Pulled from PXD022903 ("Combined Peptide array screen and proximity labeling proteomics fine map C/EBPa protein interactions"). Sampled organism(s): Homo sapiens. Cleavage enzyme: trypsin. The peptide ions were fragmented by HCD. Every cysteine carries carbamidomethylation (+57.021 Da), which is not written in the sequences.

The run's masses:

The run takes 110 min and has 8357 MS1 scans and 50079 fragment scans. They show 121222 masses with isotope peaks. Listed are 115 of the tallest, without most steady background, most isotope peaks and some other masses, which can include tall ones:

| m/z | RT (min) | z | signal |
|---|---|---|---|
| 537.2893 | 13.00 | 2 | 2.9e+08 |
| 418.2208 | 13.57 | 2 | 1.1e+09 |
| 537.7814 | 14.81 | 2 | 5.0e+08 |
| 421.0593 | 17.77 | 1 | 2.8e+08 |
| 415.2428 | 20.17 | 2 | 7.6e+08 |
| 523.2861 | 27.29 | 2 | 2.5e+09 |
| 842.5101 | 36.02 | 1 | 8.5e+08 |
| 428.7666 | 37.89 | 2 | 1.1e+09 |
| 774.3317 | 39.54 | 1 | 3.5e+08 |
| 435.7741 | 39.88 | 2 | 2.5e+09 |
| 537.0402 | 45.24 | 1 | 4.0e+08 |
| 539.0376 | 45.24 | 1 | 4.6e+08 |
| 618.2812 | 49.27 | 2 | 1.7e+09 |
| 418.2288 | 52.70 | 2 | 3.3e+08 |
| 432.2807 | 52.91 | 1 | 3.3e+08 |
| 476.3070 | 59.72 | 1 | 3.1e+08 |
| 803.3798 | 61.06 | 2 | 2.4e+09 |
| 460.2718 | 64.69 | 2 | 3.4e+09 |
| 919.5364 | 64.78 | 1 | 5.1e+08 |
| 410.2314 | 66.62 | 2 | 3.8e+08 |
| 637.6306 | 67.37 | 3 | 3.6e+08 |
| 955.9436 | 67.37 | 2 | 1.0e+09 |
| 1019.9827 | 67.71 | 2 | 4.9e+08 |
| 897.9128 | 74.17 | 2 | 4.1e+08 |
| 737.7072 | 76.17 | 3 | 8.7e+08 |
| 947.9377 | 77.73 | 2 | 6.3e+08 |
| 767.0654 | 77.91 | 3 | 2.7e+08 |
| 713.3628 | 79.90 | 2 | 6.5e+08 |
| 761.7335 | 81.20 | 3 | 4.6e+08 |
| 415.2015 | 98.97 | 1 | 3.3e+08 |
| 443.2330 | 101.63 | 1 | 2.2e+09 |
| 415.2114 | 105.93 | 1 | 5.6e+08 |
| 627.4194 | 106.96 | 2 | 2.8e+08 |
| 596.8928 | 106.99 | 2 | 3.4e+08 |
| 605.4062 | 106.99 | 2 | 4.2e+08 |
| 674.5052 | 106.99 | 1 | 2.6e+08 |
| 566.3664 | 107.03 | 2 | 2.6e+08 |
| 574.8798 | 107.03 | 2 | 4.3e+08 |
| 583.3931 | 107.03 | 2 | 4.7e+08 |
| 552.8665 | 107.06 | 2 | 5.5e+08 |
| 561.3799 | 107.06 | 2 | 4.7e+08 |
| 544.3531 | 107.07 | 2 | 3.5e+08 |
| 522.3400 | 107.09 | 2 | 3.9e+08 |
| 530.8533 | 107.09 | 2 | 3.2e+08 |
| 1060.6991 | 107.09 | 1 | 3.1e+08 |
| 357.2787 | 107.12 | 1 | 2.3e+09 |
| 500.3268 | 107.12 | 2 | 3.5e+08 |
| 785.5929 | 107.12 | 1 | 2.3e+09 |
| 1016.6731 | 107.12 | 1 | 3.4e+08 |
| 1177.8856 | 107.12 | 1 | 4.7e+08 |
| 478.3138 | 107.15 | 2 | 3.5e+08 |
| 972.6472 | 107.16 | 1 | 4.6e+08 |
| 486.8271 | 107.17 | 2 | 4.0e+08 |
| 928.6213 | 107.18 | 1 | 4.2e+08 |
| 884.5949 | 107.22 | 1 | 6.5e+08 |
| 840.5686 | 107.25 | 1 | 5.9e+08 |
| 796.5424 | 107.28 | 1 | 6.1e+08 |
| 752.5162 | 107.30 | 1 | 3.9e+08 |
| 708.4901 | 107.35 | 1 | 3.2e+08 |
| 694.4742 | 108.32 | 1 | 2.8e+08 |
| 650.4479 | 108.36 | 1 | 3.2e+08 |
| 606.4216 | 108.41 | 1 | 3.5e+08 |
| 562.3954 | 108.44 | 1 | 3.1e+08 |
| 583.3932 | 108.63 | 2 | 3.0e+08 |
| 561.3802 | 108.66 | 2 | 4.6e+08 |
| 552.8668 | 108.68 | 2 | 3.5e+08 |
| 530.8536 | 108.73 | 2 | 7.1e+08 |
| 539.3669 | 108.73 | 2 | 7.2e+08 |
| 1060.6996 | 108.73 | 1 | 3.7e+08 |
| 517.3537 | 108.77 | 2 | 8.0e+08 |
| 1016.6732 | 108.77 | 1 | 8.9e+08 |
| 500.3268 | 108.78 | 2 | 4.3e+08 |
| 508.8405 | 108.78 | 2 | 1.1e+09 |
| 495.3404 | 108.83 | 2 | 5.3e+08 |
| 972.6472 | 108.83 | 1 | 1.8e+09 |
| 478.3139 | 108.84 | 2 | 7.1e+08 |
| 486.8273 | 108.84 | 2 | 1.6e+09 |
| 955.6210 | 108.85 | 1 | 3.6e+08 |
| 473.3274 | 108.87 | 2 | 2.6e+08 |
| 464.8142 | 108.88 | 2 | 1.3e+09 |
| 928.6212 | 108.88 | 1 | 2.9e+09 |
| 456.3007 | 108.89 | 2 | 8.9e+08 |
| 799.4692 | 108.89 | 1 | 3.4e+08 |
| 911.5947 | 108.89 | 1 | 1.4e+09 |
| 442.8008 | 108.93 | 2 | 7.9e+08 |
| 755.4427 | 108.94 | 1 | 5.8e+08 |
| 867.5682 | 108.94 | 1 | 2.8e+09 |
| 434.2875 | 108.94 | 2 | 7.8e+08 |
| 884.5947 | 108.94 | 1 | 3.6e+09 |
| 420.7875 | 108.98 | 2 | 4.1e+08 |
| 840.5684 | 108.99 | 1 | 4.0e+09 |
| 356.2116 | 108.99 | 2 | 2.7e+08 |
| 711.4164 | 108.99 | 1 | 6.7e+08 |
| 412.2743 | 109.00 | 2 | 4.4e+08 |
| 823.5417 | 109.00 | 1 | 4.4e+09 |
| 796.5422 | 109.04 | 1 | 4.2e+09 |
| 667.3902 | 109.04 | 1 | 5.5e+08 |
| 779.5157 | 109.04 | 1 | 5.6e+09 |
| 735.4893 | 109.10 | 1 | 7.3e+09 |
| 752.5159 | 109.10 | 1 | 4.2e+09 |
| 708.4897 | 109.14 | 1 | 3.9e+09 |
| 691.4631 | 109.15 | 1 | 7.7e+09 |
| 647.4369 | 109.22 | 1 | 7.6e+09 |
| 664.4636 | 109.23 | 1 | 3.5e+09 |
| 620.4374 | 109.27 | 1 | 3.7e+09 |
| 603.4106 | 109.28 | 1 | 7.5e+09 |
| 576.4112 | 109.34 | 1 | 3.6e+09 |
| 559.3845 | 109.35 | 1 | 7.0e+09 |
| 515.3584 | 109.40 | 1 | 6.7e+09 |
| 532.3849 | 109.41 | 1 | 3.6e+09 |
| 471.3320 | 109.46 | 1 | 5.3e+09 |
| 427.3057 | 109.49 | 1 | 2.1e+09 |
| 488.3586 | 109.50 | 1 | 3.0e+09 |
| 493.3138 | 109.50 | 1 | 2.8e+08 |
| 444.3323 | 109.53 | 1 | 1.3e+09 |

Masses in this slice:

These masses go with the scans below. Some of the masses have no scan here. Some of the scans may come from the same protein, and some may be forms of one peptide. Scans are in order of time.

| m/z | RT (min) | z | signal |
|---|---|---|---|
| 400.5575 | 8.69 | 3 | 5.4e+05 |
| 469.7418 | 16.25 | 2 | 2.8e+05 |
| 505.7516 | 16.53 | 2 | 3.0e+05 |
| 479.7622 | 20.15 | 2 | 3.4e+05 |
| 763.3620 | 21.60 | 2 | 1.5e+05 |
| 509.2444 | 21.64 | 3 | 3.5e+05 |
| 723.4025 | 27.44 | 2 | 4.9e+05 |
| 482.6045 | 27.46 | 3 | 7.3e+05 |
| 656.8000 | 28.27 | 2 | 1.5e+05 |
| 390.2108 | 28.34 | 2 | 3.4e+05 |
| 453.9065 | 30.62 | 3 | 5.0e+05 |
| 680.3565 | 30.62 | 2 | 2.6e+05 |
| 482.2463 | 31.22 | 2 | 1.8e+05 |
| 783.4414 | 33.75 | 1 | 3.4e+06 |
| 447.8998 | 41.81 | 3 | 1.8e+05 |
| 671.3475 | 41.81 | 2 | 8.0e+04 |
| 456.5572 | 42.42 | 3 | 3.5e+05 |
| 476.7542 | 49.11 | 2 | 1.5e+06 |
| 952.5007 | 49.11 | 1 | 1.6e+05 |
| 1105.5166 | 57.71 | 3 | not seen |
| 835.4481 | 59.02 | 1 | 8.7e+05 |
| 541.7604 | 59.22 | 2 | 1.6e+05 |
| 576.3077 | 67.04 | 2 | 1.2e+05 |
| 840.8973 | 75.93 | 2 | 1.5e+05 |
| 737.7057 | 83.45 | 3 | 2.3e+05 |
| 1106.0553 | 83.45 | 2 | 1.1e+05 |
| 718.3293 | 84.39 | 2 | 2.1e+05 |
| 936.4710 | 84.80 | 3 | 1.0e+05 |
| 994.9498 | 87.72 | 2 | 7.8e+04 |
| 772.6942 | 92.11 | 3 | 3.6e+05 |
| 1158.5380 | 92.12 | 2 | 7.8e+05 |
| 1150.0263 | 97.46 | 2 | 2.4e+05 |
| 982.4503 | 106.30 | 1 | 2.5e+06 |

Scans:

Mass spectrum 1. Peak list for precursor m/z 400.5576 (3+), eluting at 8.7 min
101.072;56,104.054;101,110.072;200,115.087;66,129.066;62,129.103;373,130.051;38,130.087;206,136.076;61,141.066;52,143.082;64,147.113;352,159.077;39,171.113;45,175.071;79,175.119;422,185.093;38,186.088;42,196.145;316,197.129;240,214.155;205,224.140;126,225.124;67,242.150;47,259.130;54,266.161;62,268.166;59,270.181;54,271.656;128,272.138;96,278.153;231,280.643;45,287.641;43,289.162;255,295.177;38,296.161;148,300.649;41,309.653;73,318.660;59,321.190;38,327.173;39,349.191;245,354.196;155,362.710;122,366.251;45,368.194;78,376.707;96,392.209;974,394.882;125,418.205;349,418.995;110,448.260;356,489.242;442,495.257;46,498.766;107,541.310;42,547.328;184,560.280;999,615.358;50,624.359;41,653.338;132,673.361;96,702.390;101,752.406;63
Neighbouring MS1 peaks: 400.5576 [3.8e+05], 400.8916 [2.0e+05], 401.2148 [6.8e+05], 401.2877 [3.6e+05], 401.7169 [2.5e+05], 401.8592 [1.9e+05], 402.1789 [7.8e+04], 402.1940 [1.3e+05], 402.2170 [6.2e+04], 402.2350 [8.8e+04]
Best match: HKTTGQVVAMK, probability 99%
Source protein: Cyclin-dependent kinase 1 (CDK1, P06493)
Peak labels: 101.072 = immonium Q, 104.054 = immonium M, 110.072 = immonium H, 129.103 = y1-H2O, 130.087 = y1-NH3, 147.113 = y1, 266.161 = b2, 270.181 = int VVA, 278.153 = y2, 318.660 = b6-NH3++, 327.173 = b6++, 349.191 = y3, 368.194 = b7-NH3++, 376.707 = b7++, 394.882 = precursor-NH3+++, 448.260 = y4, 547.328 = y5, 653.338 = b6, 752.406 = b7

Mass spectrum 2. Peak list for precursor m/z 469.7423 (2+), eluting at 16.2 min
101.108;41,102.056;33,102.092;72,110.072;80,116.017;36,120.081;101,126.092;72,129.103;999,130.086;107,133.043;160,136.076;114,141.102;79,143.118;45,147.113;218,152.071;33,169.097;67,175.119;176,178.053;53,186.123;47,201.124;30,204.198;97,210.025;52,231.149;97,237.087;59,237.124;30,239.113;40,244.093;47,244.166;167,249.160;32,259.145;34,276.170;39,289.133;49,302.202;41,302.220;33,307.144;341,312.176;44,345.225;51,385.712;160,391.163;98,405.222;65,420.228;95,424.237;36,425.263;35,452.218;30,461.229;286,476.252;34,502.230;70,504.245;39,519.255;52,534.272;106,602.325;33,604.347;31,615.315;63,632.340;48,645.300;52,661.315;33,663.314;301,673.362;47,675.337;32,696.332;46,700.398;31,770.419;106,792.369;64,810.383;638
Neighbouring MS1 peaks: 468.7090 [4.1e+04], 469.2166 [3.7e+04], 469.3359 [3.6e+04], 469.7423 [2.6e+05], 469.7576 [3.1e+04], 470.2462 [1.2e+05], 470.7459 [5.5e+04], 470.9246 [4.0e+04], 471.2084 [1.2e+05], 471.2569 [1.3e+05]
Best match: KFENLCK, probability 99%
Source protein: Heat shock protein HSP 90-beta (HSP90AB1, P08238) (or a close relative)
Peak labels: 101.108 = a1, 102.056 = immonium E, 120.081 = immonium F, 129.103 = y1-H2O, 130.086 = y1-NH3, 133.043 = immonium C(cam), 147.113 = y1, 244.093 = int EN, 259.145 = b2-NH3, 276.170 = b2, 289.133 = y2-H2O, 307.144 = y2, 391.163 = int FEN, 420.228 = y3, 461.229 = precursor-NH3++, 502.230 = b4-NH3, 504.245 = int FENL, 519.255 = b4, 534.272 = y4, 604.347 = a5, 615.315 = b5-NH3, 632.340 = b5, 645.300 = y5-H2O, 663.314 = y5, 792.369 = b6, 810.383 = y6

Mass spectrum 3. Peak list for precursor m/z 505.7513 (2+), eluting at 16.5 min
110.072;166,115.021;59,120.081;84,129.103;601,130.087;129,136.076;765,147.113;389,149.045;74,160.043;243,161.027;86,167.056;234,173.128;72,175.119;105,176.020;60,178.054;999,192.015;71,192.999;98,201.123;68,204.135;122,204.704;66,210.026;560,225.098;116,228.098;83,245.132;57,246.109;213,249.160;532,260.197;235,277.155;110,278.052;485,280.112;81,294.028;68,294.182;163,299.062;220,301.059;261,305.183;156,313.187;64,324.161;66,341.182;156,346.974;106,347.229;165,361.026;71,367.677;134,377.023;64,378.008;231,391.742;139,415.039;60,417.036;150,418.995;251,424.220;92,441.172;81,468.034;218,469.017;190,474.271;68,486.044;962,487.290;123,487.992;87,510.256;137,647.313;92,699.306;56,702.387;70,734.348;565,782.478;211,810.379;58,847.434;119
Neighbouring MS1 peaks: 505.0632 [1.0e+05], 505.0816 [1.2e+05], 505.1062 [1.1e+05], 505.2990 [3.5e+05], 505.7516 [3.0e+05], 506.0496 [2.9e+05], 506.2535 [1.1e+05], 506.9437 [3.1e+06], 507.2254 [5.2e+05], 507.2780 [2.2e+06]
Best match: YLSHSEFK, probability 99%
Source protein: Stalled ribosome sensor GCN1 (GCN1, Q92616)
Peak labels: 110.072 = immonium H, 120.081 = immonium F, 129.103 = y1-H2O, 130.087 = y1-NH3, 136.076 = immonium Y, 147.113 = y1, 249.160 = a2, 277.155 = b2, 294.182 = y2, 324.161 = y5++, 367.677 = y6++, 424.220 = y7++, 441.172 = int SHSE, 510.256 = y4, 647.313 = y5, 699.306 = b6-H2O, 734.348 = y6, 847.434 = y7

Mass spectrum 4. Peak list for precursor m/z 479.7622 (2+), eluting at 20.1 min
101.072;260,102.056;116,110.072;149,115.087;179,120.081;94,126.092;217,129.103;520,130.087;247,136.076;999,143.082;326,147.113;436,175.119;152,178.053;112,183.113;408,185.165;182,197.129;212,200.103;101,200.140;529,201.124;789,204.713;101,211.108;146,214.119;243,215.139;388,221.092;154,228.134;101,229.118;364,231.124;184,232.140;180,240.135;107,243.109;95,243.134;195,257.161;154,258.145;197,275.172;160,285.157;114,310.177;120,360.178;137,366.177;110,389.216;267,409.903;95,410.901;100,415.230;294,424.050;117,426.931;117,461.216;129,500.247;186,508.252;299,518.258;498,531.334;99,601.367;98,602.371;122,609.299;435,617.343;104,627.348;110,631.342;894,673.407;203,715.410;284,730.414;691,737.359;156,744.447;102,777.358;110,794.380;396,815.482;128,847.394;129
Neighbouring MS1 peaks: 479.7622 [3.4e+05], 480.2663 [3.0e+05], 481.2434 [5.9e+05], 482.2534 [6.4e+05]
Best match: EVVLENQK, probability 90%
Source protein: Paladin (PALD1, Q9ULE6)
Peak labels: 101.072 = immonium Q, 102.056 = a1, 129.103 = y1-H2O, 130.087 = y1-NH3, 147.113 = y1, 201.124 = a2, 211.108 = b2-H2O, 229.118 = b2, 257.161 = y2-H2O, 258.145 = y2-NH3, 275.172 = y2, 310.177 = b3-H2O, 389.216 = y3, 500.247 = y4-H2O, 518.258 = y4, 631.342 = y5, 730.414 = y6

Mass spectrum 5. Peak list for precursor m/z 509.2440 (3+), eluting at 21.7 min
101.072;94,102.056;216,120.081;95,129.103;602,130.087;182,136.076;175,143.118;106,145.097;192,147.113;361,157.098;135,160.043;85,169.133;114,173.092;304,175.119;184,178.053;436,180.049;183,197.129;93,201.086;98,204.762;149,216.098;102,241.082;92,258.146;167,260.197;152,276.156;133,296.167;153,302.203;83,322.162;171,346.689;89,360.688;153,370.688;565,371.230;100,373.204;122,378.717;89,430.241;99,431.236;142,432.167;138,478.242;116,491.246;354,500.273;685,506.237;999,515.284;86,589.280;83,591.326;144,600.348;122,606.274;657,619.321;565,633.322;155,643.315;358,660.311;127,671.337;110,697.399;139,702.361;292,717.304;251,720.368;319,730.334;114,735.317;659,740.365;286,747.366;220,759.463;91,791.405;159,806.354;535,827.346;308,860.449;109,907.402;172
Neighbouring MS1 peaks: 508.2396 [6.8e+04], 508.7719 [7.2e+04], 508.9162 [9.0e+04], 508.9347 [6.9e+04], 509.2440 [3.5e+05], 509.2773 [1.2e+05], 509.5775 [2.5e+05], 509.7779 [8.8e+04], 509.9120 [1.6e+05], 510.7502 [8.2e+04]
Best match: GRYEITAEDSQEK, probability 99%
Source protein: Phosphorylated adapter RNA export protein (PHAX, Q9H814)
Peak labels: 101.072 = immonium Q, 102.056 = immonium E, 129.103 = y1-H2O, 130.087 = y1-NH3, 136.076 = immonium Y, 145.097 = int TA-CO, 147.113 = y1, 173.092 = int TA, 201.086 = int AE, 216.098 = int SQ, 258.146 = y2-H2O, 276.156 = y2, 360.688 = b6++, 478.242 = a4, 491.246 = y4, 506.237 = b4, 591.326 = a5, 606.274 = y5, 619.321 = b5, 702.361 = b6-H2O, 717.304 = y6-H2O, 720.368 = b6, 735.317 = y6, 791.405 = b7, 806.354 = y7, 907.402 = y8

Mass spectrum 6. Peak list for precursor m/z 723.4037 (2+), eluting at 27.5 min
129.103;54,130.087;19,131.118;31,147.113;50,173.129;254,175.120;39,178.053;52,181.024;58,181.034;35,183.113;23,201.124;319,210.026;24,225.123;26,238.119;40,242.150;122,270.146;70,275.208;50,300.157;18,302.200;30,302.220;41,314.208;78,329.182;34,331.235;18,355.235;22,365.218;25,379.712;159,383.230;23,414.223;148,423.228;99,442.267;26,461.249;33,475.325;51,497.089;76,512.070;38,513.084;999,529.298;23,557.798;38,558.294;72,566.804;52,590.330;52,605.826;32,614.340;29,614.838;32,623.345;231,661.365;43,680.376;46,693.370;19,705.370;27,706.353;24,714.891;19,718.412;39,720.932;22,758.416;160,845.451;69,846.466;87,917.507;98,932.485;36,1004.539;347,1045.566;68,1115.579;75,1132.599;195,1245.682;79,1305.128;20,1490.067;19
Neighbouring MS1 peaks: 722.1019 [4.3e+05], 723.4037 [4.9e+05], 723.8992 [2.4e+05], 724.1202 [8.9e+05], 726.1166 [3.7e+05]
Best match: SIIQSAQQDSIKK, probability 99%
Source protein: Stalled ribosome sensor GCN1 (GCN1, Q92616)
Peak labels: 129.103 = y1-H2O, 130.087 = y1-NH3, 147.113 = y1, 173.129 = a2, 183.113 = b2-H2O, 201.124 = b2, 242.150 = int IQ, 275.208 = y2, 314.208 = b3, 329.182 = int IQS, 355.235 = int IIQ, 442.267 = b4, 475.325 = y4, 529.298 = b5, 557.798 = y10-H2O++, 558.294 = y10-NH3++, 566.804 = y10++, 614.340 = y11-H2O++, 614.838 = y11-H2O++ isotope, 623.345 = y11++, 714.891 = precursor-NH3++, 718.412 = y6, 846.466 = y7, 917.507 = y8, 1004.539 = y9, 1115.579 = y10-NH3, 1132.599 = y10, 1245.682 = y11

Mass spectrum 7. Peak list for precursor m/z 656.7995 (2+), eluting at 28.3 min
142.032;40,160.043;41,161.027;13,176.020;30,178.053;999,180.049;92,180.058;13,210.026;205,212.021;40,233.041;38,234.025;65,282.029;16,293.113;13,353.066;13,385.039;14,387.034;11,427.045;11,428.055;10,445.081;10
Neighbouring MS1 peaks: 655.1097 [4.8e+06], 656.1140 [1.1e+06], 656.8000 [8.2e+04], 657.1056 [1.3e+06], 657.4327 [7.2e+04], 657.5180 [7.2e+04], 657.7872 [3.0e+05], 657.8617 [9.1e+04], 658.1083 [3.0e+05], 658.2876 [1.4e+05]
Best match: YEITAEDSQEK, probability 60%
Source protein: Phosphorylated adapter RNA export protein (PHAX, Q9H814), if the peptide is right
Peak labels: 293.113 = b2

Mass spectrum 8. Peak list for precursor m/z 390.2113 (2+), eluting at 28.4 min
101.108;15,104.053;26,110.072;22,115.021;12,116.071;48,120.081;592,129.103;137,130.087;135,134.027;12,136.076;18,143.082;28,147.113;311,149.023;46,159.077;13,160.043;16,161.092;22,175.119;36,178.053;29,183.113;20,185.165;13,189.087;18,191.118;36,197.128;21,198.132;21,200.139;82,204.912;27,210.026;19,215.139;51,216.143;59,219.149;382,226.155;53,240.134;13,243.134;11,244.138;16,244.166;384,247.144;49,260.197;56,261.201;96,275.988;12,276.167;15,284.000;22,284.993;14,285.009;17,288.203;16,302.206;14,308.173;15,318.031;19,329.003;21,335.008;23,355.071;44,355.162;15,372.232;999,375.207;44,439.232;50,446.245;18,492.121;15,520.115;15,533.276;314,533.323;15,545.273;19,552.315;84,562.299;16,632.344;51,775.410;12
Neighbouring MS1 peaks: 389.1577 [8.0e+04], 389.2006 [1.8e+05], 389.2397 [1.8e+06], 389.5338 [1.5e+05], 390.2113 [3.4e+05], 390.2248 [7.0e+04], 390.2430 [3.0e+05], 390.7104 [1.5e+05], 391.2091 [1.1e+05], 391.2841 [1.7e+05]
Best match: FVSAMPK, probability 99%
Source protein: GTPase-activating protein and VPS9 domain-containing protein 1 (GAPVD1, Q14C86)
Peak labels: 101.108 = immonium K, 104.053 = immonium M, 120.081 = immonium F, 129.103 = y1-H2O, 130.087 = y1-NH3, 147.113 = y1, 159.077 = int SA, 219.149 = a2, 226.155 = y2-H2O, 244.166 = y2, 247.144 = b2, 375.207 = y3, 446.245 = y4, 533.276 = y5, 632.344 = y6

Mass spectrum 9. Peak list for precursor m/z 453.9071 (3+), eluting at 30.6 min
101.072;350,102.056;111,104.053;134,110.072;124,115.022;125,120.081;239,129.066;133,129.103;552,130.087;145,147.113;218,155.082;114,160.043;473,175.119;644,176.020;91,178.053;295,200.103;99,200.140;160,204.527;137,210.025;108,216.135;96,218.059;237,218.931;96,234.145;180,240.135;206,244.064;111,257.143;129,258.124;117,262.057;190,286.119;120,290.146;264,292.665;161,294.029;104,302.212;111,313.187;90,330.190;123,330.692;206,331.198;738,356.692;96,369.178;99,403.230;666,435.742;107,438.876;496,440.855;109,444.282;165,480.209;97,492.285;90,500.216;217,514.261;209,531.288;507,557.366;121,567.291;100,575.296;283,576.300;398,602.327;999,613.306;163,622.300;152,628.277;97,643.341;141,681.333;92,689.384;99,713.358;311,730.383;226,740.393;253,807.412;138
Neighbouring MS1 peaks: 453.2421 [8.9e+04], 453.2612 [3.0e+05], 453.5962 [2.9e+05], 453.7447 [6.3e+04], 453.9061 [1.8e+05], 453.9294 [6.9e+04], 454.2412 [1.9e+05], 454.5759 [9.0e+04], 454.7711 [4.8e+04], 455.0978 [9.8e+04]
Best match: QKEMLQAQLDR, probability 99%
Source protein: Stalled ribosome sensor GCN1 (GCN1, Q92616)
Peak labels: 101.072 = a1, 102.056 = immonium E, 104.053 = immonium M, 175.119 = y1, 240.135 = b2-NH3, 257.143 = y4-H2O++, 290.146 = y2, 313.187 = int LQA, 356.692 = y6-H2O++, 369.178 = b3-NH3, 403.230 = y3, 500.216 = b4-NH3, 514.261 = y4-NH3, 531.288 = y4, 602.327 = y5, 613.306 = b5-NH3, 713.358 = y6-NH3, 730.383 = y6

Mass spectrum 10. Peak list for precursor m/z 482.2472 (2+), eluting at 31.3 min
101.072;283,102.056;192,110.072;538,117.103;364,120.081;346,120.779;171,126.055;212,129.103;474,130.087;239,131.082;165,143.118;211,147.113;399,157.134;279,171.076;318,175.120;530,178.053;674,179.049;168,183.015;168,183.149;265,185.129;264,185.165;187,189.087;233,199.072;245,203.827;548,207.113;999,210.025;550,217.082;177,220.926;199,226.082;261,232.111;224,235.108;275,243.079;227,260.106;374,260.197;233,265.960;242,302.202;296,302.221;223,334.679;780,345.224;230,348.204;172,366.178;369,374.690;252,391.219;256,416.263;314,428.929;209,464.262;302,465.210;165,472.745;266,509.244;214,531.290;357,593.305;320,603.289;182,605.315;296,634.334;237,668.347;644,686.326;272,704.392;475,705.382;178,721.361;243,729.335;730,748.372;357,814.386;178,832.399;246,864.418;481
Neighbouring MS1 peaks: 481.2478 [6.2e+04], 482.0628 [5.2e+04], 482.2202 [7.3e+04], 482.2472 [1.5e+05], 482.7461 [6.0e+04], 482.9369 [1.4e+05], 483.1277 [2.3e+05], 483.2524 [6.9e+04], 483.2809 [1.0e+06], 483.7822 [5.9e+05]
Best match: VCVDTEIK, probability 90%
Source protein: tRNA pseudouridine(38/39) synthase (PUS3, Q9BZE2)
Peak labels: 102.056 = immonium E, 129.103 = y1-H2O, 130.087 = y1-NH3, 147.113 = y1, 232.111 = a2, 260.106 = b2, 260.197 = y2, 605.315 = y5, 864.418 = y7

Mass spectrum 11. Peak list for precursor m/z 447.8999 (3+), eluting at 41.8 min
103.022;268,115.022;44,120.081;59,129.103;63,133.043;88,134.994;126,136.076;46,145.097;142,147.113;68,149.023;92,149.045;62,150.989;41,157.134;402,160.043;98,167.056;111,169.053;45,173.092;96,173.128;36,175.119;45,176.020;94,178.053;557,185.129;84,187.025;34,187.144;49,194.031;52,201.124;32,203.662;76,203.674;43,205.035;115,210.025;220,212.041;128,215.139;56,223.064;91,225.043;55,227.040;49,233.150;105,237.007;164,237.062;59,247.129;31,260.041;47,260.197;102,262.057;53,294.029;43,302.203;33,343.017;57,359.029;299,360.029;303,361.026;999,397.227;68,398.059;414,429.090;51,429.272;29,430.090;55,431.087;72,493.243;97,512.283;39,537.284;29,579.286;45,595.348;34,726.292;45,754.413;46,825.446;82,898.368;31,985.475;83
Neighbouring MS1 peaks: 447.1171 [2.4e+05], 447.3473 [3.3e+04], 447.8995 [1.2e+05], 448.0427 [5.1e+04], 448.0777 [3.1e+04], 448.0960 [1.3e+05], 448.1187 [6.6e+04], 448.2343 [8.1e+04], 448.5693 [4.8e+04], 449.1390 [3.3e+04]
Best match: AITACAELHDLK, probability 90%
Source protein: Paladin (PALD1, Q9ULE6)
Peak labels: 129.103 = y1-H2O, 133.043 = immonium C(cam), 147.113 = y1, 157.134 = a2, 185.129 = b2, 260.197 = y2, 493.243 = y8++, 512.283 = y4, 579.286 = y10++, 754.413 = y6, 825.446 = y7, 985.475 = y8

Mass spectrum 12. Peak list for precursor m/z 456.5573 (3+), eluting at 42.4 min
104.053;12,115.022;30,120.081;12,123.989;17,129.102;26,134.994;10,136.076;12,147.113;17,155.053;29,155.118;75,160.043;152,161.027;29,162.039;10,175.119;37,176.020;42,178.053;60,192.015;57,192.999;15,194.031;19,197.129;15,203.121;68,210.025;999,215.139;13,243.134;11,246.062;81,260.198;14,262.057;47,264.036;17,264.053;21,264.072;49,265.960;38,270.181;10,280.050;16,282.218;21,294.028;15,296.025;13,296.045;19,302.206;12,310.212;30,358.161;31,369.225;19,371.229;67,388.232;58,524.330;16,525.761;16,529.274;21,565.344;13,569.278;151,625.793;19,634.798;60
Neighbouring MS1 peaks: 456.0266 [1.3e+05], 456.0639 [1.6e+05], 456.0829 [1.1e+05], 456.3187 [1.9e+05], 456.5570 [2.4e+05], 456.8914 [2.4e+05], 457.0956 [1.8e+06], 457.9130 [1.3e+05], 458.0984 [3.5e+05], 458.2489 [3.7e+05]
Best match: VMSCDSFPIRR, probability 99%
Source protein: Zinc finger CCCH-type antiviral protein 1 (ZC3HAV1, Q7Z2W4)
Peak labels: 104.053 = immonium M, 120.081 = immonium F, 175.119 = y1, 203.121 = a2, 388.232 = y6++, 524.330 = y4-NH3, 525.761 = y8++, 569.278 = y9++, 625.793 = y10-H2O++, 634.798 = y10++

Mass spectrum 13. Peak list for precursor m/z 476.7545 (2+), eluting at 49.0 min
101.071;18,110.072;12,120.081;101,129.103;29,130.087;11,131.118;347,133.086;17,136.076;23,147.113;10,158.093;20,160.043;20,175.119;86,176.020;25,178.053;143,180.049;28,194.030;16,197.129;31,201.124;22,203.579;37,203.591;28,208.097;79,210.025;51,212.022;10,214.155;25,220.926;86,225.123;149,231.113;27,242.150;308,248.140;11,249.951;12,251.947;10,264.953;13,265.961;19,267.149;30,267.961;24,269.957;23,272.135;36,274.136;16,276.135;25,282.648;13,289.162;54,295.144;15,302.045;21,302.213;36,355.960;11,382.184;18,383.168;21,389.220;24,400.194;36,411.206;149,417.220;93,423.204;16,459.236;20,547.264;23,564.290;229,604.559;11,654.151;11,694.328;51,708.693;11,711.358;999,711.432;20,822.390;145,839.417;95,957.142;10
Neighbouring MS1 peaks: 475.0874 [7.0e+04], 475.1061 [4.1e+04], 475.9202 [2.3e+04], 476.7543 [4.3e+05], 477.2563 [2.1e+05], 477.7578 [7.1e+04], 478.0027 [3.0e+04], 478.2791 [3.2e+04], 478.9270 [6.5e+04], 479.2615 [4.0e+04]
Best match: LQFFQNR, probability 99%
Peak labels: 101.071 = immonium Q, 120.081 = immonium F, 158.093 = y1-NH3, 175.119 = y1, 214.155 = a2, 225.123 = b2-NH3, 242.150 = b2, 248.140 = int QF-CO, 267.149 = int FF-CO, 272.135 = y2-NH3, 274.136 = y4-NH3++, 276.135 = int QF, 282.648 = y4++, 289.162 = y2, 295.144 = int FF, 389.220 = b3, 400.194 = y3-NH3, 417.220 = y3, 423.204 = int QFF, 547.264 = y4-NH3, 564.290 = y4, 694.328 = y5-NH3, 711.358 = y5, 822.390 = y6-NH3, 839.417 = y6

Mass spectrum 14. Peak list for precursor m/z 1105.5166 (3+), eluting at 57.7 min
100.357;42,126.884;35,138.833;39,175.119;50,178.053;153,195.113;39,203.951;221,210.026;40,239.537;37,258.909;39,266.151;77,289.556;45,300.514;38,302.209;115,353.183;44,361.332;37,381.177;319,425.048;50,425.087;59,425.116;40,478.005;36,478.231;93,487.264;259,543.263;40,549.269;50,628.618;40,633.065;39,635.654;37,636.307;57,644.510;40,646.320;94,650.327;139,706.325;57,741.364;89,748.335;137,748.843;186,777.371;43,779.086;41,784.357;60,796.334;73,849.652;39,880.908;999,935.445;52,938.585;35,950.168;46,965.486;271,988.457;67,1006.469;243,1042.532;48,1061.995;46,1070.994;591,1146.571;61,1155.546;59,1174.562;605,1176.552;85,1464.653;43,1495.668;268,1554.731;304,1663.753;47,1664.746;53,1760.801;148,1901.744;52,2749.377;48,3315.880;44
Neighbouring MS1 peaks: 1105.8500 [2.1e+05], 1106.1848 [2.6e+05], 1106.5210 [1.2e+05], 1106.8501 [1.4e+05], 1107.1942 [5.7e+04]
Best match: GPGAHASGAAGTAPAPPGEPPAPGTCDPAFYPSQR, probability 90%
Source protein: Homeobox protein unc-4 homolog (UNCX, A6NJT0)
Peak labels: 175.119 = y1, 195.113 = int PP, 266.151 = int PAP, 381.177 = int PPGE, 478.231 = int PPGEP, 487.264 = y4, 543.263 = b14-H2O++, 549.269 = int PAPPGE, 636.307 = b16++, 650.327 = y5, 706.325 = b9, 748.335 = y13++, 748.843 = y13++ isotope, 777.371 = b10, 880.908 = y16++, 965.486 = y8, 988.457 = b13-H2O, 1006.469 = b13, 1061.995 = y20-H2O++, 1070.994 = y20++, 1146.571 = a15, 1174.562 = b15, 1495.668 = y13, 1554.731 = b19, 1663.753 = y15, 1664.746 = y15 isotope, 1760.801 = y16

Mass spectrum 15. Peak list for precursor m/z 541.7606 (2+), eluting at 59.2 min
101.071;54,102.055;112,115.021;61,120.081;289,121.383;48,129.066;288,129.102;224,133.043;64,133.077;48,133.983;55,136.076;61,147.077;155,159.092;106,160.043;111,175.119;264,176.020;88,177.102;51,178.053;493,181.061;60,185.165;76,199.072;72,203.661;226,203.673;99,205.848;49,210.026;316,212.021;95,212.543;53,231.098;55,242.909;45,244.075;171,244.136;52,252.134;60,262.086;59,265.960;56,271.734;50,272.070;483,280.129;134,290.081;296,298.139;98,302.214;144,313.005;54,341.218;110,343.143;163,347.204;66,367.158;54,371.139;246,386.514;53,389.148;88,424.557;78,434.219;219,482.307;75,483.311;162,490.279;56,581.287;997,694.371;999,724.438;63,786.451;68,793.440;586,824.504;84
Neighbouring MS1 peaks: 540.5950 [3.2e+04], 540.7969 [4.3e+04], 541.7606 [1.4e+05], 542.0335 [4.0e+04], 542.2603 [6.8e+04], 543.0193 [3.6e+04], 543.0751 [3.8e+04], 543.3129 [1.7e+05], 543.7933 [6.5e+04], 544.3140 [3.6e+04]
Best match: ECVIFCVR, probability 99%
Source protein: Paladin (PALD1, Q9ULE6)
Peak labels: 102.055 = a1, 120.081 = immonium F, 133.043 = immonium C(cam), 175.119 = y1, 262.086 = a2, 272.070 = b2-H2O, 290.081 = b2, 371.139 = b3-H2O, 389.148 = b3, 434.219 = y3, 581.287 = y4, 694.371 = y5, 793.440 = y6

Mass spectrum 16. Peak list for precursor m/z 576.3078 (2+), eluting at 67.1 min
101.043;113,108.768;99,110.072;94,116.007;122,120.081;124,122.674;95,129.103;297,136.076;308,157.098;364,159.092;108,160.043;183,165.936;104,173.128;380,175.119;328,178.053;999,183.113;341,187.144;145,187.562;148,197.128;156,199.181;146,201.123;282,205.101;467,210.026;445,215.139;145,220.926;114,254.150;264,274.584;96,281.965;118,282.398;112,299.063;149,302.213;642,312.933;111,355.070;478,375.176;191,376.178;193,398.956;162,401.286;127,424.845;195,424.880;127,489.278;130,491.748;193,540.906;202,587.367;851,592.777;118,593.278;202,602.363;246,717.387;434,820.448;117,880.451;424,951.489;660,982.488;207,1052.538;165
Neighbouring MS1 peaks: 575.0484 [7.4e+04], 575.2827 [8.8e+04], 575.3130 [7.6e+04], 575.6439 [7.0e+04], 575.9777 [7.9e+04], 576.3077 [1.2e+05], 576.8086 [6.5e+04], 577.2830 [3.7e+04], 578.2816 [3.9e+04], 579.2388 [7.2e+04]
Best match: VTAYDLLSNR, probability 99%
Source protein: PMS1 protein homolog 1 (PMS1, P54277)
Peak labels: 136.076 = immonium Y, 173.128 = a2, 175.119 = y1, 183.113 = b2-H2O, 201.123 = b2, 254.150 = b3-H2O, 489.278 = y4, 602.363 = y5, 717.387 = y6, 880.451 = y7, 951.489 = y8, 1052.538 = y9

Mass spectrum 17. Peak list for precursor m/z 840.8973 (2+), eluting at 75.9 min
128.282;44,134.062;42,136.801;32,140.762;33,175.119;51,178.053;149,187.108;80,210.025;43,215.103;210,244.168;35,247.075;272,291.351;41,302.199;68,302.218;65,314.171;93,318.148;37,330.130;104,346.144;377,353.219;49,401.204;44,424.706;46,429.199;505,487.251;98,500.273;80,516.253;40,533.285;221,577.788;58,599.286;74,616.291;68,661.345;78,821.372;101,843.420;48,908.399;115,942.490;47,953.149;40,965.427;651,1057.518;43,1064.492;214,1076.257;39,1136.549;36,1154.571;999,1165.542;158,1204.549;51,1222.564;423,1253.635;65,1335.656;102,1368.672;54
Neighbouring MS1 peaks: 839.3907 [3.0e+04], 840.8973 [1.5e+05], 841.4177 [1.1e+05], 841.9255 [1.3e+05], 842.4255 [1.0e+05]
Best match: MDVLGTVGSCGAPNFR, probability 99%
Source protein: Paladin (PALD1, Q9ULE6)
Peak labels: 175.119 = y1, 187.108 = int DV-CO, 215.103 = int DV, 247.075 = b2, 318.148 = a3, 346.144 = b3, 516.253 = b5, 533.285 = y4, 599.286 = b6-H2O, 661.345 = y6, 821.372 = y7, 908.399 = y8, 965.427 = y9, 1064.492 = y10, 1165.542 = y11, 1204.549 = y12-H2O, 1222.564 = y12, 1335.656 = y13

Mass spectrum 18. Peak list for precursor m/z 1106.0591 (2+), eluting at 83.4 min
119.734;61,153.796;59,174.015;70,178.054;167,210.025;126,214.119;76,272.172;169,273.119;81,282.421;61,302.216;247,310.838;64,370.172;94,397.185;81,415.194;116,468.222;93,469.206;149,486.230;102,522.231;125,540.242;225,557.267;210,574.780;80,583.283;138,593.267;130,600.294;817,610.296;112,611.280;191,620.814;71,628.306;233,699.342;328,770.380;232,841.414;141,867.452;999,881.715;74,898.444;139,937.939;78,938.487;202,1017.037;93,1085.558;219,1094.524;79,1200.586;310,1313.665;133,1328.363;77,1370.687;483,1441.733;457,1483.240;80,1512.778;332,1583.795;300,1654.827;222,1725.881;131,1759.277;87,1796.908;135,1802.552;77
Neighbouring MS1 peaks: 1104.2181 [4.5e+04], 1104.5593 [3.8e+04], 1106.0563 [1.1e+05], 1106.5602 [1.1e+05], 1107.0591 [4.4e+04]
Best match: AASNAAAAAAAGLDFAPGLPCAPR, probability 99%
Source protein: Homeobox protein unc-4 homolog (UNCX, A6NJT0)
Peak labels: 214.119 = int AAA, 272.172 = y2, 273.119 = int ASN, 397.185 = b5-H2O, 415.194 = b5, 468.222 = b6-H2O, 469.206 = b6-NH3, 486.230 = b6, 540.242 = b7-NH3, 557.267 = b7, 600.294 = y5, 610.296 = b8-H2O, 611.280 = b8-NH3, 628.306 = b8, 699.342 = b9, 770.380 = b10, 841.414 = b11, 867.452 = y8, 898.444 = b12, 938.487 = y9, 1085.558 = y10, 1200.586 = y11, 1313.665 = y12, 1370.687 = y13, 1512.778 = y15, 1583.795 = y16, 1654.827 = y17, 1725.881 = y18, 1796.908 = y19

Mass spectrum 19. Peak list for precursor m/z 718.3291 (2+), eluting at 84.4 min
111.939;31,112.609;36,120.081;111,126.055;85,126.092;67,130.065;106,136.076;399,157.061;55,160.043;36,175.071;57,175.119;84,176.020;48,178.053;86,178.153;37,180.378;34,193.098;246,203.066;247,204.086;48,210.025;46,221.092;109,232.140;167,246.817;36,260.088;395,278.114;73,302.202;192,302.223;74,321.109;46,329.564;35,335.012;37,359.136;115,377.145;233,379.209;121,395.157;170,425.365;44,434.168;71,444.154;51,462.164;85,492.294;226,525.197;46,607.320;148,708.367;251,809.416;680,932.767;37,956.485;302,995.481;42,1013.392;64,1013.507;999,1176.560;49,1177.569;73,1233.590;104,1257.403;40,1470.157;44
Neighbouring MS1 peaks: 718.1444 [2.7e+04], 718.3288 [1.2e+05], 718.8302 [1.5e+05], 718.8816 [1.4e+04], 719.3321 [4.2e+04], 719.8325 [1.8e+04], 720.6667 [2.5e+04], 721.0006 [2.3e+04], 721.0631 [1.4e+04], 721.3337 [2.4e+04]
Best match: SDGYGFTTDLFGR, probability 99%
Source protein: Heterogeneous nuclear ribonucleoprotein F (HNRNPF, P52597)
Peak labels: 120.081 = immonium F, 136.076 = immonium Y, 175.071 = a2, 175.119 = y1, 193.098 = int GY-CO, 203.066 = b2, 221.092 = int GY, 232.140 = y2, 260.088 = b3, 278.114 = int GYG, 379.209 = y3, 462.164 = b5-H2O, 492.294 = y4, 607.320 = y5, 708.367 = y6, 809.416 = y7, 956.485 = y8, 1013.507 = y9, 1176.560 = y10, 1233.590 = y11

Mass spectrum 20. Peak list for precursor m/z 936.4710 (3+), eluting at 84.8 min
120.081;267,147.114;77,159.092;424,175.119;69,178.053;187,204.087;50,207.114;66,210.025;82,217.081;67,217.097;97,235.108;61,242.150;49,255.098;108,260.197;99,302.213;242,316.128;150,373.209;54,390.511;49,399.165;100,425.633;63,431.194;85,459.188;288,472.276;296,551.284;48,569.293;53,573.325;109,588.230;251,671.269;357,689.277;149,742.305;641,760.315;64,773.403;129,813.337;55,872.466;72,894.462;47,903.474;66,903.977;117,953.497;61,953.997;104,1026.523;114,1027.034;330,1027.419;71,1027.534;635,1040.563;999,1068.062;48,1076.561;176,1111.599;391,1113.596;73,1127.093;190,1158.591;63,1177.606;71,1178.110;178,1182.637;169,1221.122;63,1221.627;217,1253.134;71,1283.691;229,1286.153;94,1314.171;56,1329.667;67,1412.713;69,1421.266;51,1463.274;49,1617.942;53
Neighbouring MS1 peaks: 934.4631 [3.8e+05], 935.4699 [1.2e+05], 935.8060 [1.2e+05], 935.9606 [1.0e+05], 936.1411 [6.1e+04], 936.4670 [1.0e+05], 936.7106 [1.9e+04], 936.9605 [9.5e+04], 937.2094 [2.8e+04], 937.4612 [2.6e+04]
Best match: no confident match

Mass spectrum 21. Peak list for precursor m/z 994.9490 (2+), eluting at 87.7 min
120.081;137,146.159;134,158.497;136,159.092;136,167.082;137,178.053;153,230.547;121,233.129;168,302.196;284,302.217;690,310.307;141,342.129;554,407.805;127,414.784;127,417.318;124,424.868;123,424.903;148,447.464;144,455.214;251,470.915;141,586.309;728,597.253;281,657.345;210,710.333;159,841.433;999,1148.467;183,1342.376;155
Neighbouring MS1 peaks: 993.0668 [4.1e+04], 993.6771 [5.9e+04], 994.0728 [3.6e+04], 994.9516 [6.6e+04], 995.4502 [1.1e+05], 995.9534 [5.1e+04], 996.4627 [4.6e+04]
Best match: WQEQSCSLEPSAPEDLL, probability 60%
Source protein: Paladin (PALD1, Q9ULE6), if the peptide is right
Peak labels: 159.092 = immonium W, 342.129 = int PED, 455.214 = int PEDL, 586.309 = y5, 597.253 = int PSAPED, 657.345 = y6, 841.433 = y8, 1148.467 = b9

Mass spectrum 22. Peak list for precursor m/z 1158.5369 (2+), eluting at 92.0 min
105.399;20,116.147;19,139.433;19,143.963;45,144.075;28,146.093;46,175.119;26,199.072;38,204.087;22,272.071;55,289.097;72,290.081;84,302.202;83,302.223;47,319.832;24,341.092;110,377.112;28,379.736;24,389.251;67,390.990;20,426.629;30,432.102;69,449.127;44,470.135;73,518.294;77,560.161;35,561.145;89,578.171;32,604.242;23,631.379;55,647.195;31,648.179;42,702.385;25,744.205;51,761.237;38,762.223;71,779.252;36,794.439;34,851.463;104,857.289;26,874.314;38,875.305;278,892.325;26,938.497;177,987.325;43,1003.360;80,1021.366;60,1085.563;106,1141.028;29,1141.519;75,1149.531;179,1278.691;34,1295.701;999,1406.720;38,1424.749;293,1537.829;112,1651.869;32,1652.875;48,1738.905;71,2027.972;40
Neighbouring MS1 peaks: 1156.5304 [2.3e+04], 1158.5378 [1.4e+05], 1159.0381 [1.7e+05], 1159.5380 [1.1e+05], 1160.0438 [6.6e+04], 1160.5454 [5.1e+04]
Best match: QCCESNLEPLFSGYIETLR, probability 99%
Peak labels: 175.119 = y1, 272.071 = b2-NH3, 289.097 = b2, 290.081 = int CE, 377.112 = int CES, 389.251 = y3, 432.102 = b3-NH3, 449.127 = b3, 518.294 = y4, 560.161 = b4-H2O, 561.145 = b4-NH3, 578.171 = b4, 631.379 = y5, 647.195 = b5-H2O, 648.179 = b5-NH3, 761.237 = b6-H2O, 762.223 = b6-NH3, 779.252 = b6, 794.439 = y6, 851.463 = y7, 874.314 = b7-H2O, 875.305 = b7-NH3, 892.325 = b7, 938.497 = y8, 1003.360 = b8-H2O, 1021.366 = b8, 1085.563 = y9, 1149.531 = precursor-H2O++, 1295.701 = y11, 1424.749 = y12, 1537.829 = y13, 1651.869 = y14, 1652.875 = y14 isotope, 1738.905 = y15, 2027.972 = y17

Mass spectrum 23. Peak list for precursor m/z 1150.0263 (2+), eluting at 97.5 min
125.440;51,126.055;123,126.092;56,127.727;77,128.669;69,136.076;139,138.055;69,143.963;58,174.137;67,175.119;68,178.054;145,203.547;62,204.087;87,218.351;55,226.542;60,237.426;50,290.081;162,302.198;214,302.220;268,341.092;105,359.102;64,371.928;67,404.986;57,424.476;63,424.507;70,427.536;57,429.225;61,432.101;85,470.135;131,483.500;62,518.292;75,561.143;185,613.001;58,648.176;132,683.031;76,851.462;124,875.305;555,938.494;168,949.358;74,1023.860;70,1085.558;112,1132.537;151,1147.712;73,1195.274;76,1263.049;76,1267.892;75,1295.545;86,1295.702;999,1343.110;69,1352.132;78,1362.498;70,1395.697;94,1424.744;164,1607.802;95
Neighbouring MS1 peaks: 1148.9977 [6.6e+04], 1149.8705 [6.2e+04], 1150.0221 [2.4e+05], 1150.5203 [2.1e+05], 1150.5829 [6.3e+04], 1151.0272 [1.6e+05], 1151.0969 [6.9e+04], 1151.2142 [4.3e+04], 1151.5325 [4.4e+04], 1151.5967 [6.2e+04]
Relative to scan 22, the neutral mass is about 17.02 Da lighter. Shared peaks include that scan's y1, y4, y7, y8, y9, y11 and y12. Shifted by that mass: that scan's b3 to 432.101, b4 to 561.143, b7 to 875.305.
Best match: [Gln->pyro-Glu]-QCCESNLEPLFSGYIETLR, probability 99%
Peak labels: 136.076 = immonium Y, 175.119 = y1, 290.081 = int CE, 432.101 = b3, 518.292 = y4, 561.143 = b4, 648.176 = b5, 851.462 = y7, 875.305 = b7, 938.494 = y8, 1085.558 = y9, 1295.702 = y11, 1424.744 = y12

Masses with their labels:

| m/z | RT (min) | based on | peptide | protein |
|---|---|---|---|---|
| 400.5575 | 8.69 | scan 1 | HKTTGQVVAMK | CDK1 |
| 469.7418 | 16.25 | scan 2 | KFENLCK | HSP90AB1 (or a close relative) |
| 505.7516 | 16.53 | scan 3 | YLSHSEFK | GCN1 |
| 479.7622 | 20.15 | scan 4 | EVVLENQK | PALD1 |
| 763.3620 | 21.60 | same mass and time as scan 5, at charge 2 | GRYEITAEDSQEK | PHAX |
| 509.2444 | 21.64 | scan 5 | GRYEITAEDSQEK | PHAX |
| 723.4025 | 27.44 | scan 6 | SIIQSAQQDSIKK | GCN1 |
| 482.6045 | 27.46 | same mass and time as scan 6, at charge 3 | SIIQSAQQDSIKK | GCN1 |
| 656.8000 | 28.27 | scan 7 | YEITAEDSQEK (uncertain) | PHAX, if the peptide is right |
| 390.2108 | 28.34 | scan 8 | FVSAMPK | GAPVD1 |
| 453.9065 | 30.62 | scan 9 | QKEMLQAQLDR | GCN1 |
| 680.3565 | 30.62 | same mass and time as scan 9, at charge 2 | QKEMLQAQLDR | GCN1 |
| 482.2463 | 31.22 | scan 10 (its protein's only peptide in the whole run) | VCVDTEIK | PUS3 (rests on one peptide) |
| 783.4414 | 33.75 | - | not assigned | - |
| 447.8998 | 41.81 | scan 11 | AITACAELHDLK | PALD1 |
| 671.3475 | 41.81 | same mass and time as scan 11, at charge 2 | AITACAELHDLK | PALD1 |
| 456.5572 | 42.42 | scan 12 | VMSCDSFPIRR | ZC3HAV1 |
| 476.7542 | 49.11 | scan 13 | LQFFQNR | - |
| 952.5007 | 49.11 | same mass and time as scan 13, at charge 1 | LQFFQNR | - |
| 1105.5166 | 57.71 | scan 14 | GPGAHASGAAGTAPAPPGEPPAPGTCDPAFYPSQR | UNCX |
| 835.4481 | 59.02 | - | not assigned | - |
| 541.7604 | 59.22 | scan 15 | ECVIFCVR | PALD1 |
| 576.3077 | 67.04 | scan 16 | VTAYDLLSNR | PMS1 |
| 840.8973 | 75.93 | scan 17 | MDVLGTVGSCGAPNFR | PALD1 |
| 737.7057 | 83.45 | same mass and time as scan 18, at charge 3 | AASNAAAAAAAGLDFAPGLPCAPR | UNCX |
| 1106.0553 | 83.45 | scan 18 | AASNAAAAAAAGLDFAPGLPCAPR | UNCX |
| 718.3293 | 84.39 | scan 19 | SDGYGFTTDLFGR | HNRNPF |
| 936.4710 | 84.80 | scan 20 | not assigned | - |
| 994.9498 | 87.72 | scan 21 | WQEQSCSLEPSAPEDLL (uncertain) | PALD1, if the peptide is right |
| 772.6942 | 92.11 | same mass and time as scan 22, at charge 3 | QCCESNLEPLFSGYIETLR | - |
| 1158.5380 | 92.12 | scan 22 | QCCESNLEPLFSGYIETLR | - |
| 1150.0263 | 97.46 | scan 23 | [Gln->pyro-Glu]-QCCESNLEPLFSGYIETLR | - |
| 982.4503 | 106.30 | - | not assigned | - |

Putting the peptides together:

- Scans 3, 6 and 9: 3 peptides of Stalled ribosome sensor GCN1 (GCN1, Q92616). These scans cover residues 252-259, 777-789 and 830-840 of its 2671 residues.
- Scans 4, 11, 15 and 17: 4 peptides of Paladin (PALD1, Q9ULE6). These scans cover residues 109-124, 157-164 and 378-397 of its 856 residues. Scan 21 may belong here too.
- Scans 14 and 18: 2 peptides of Homeobox protein unc-4 homolog (UNCX, A6NJT0). These scans cover residues 256-290 and 347-370 of its 531 residues.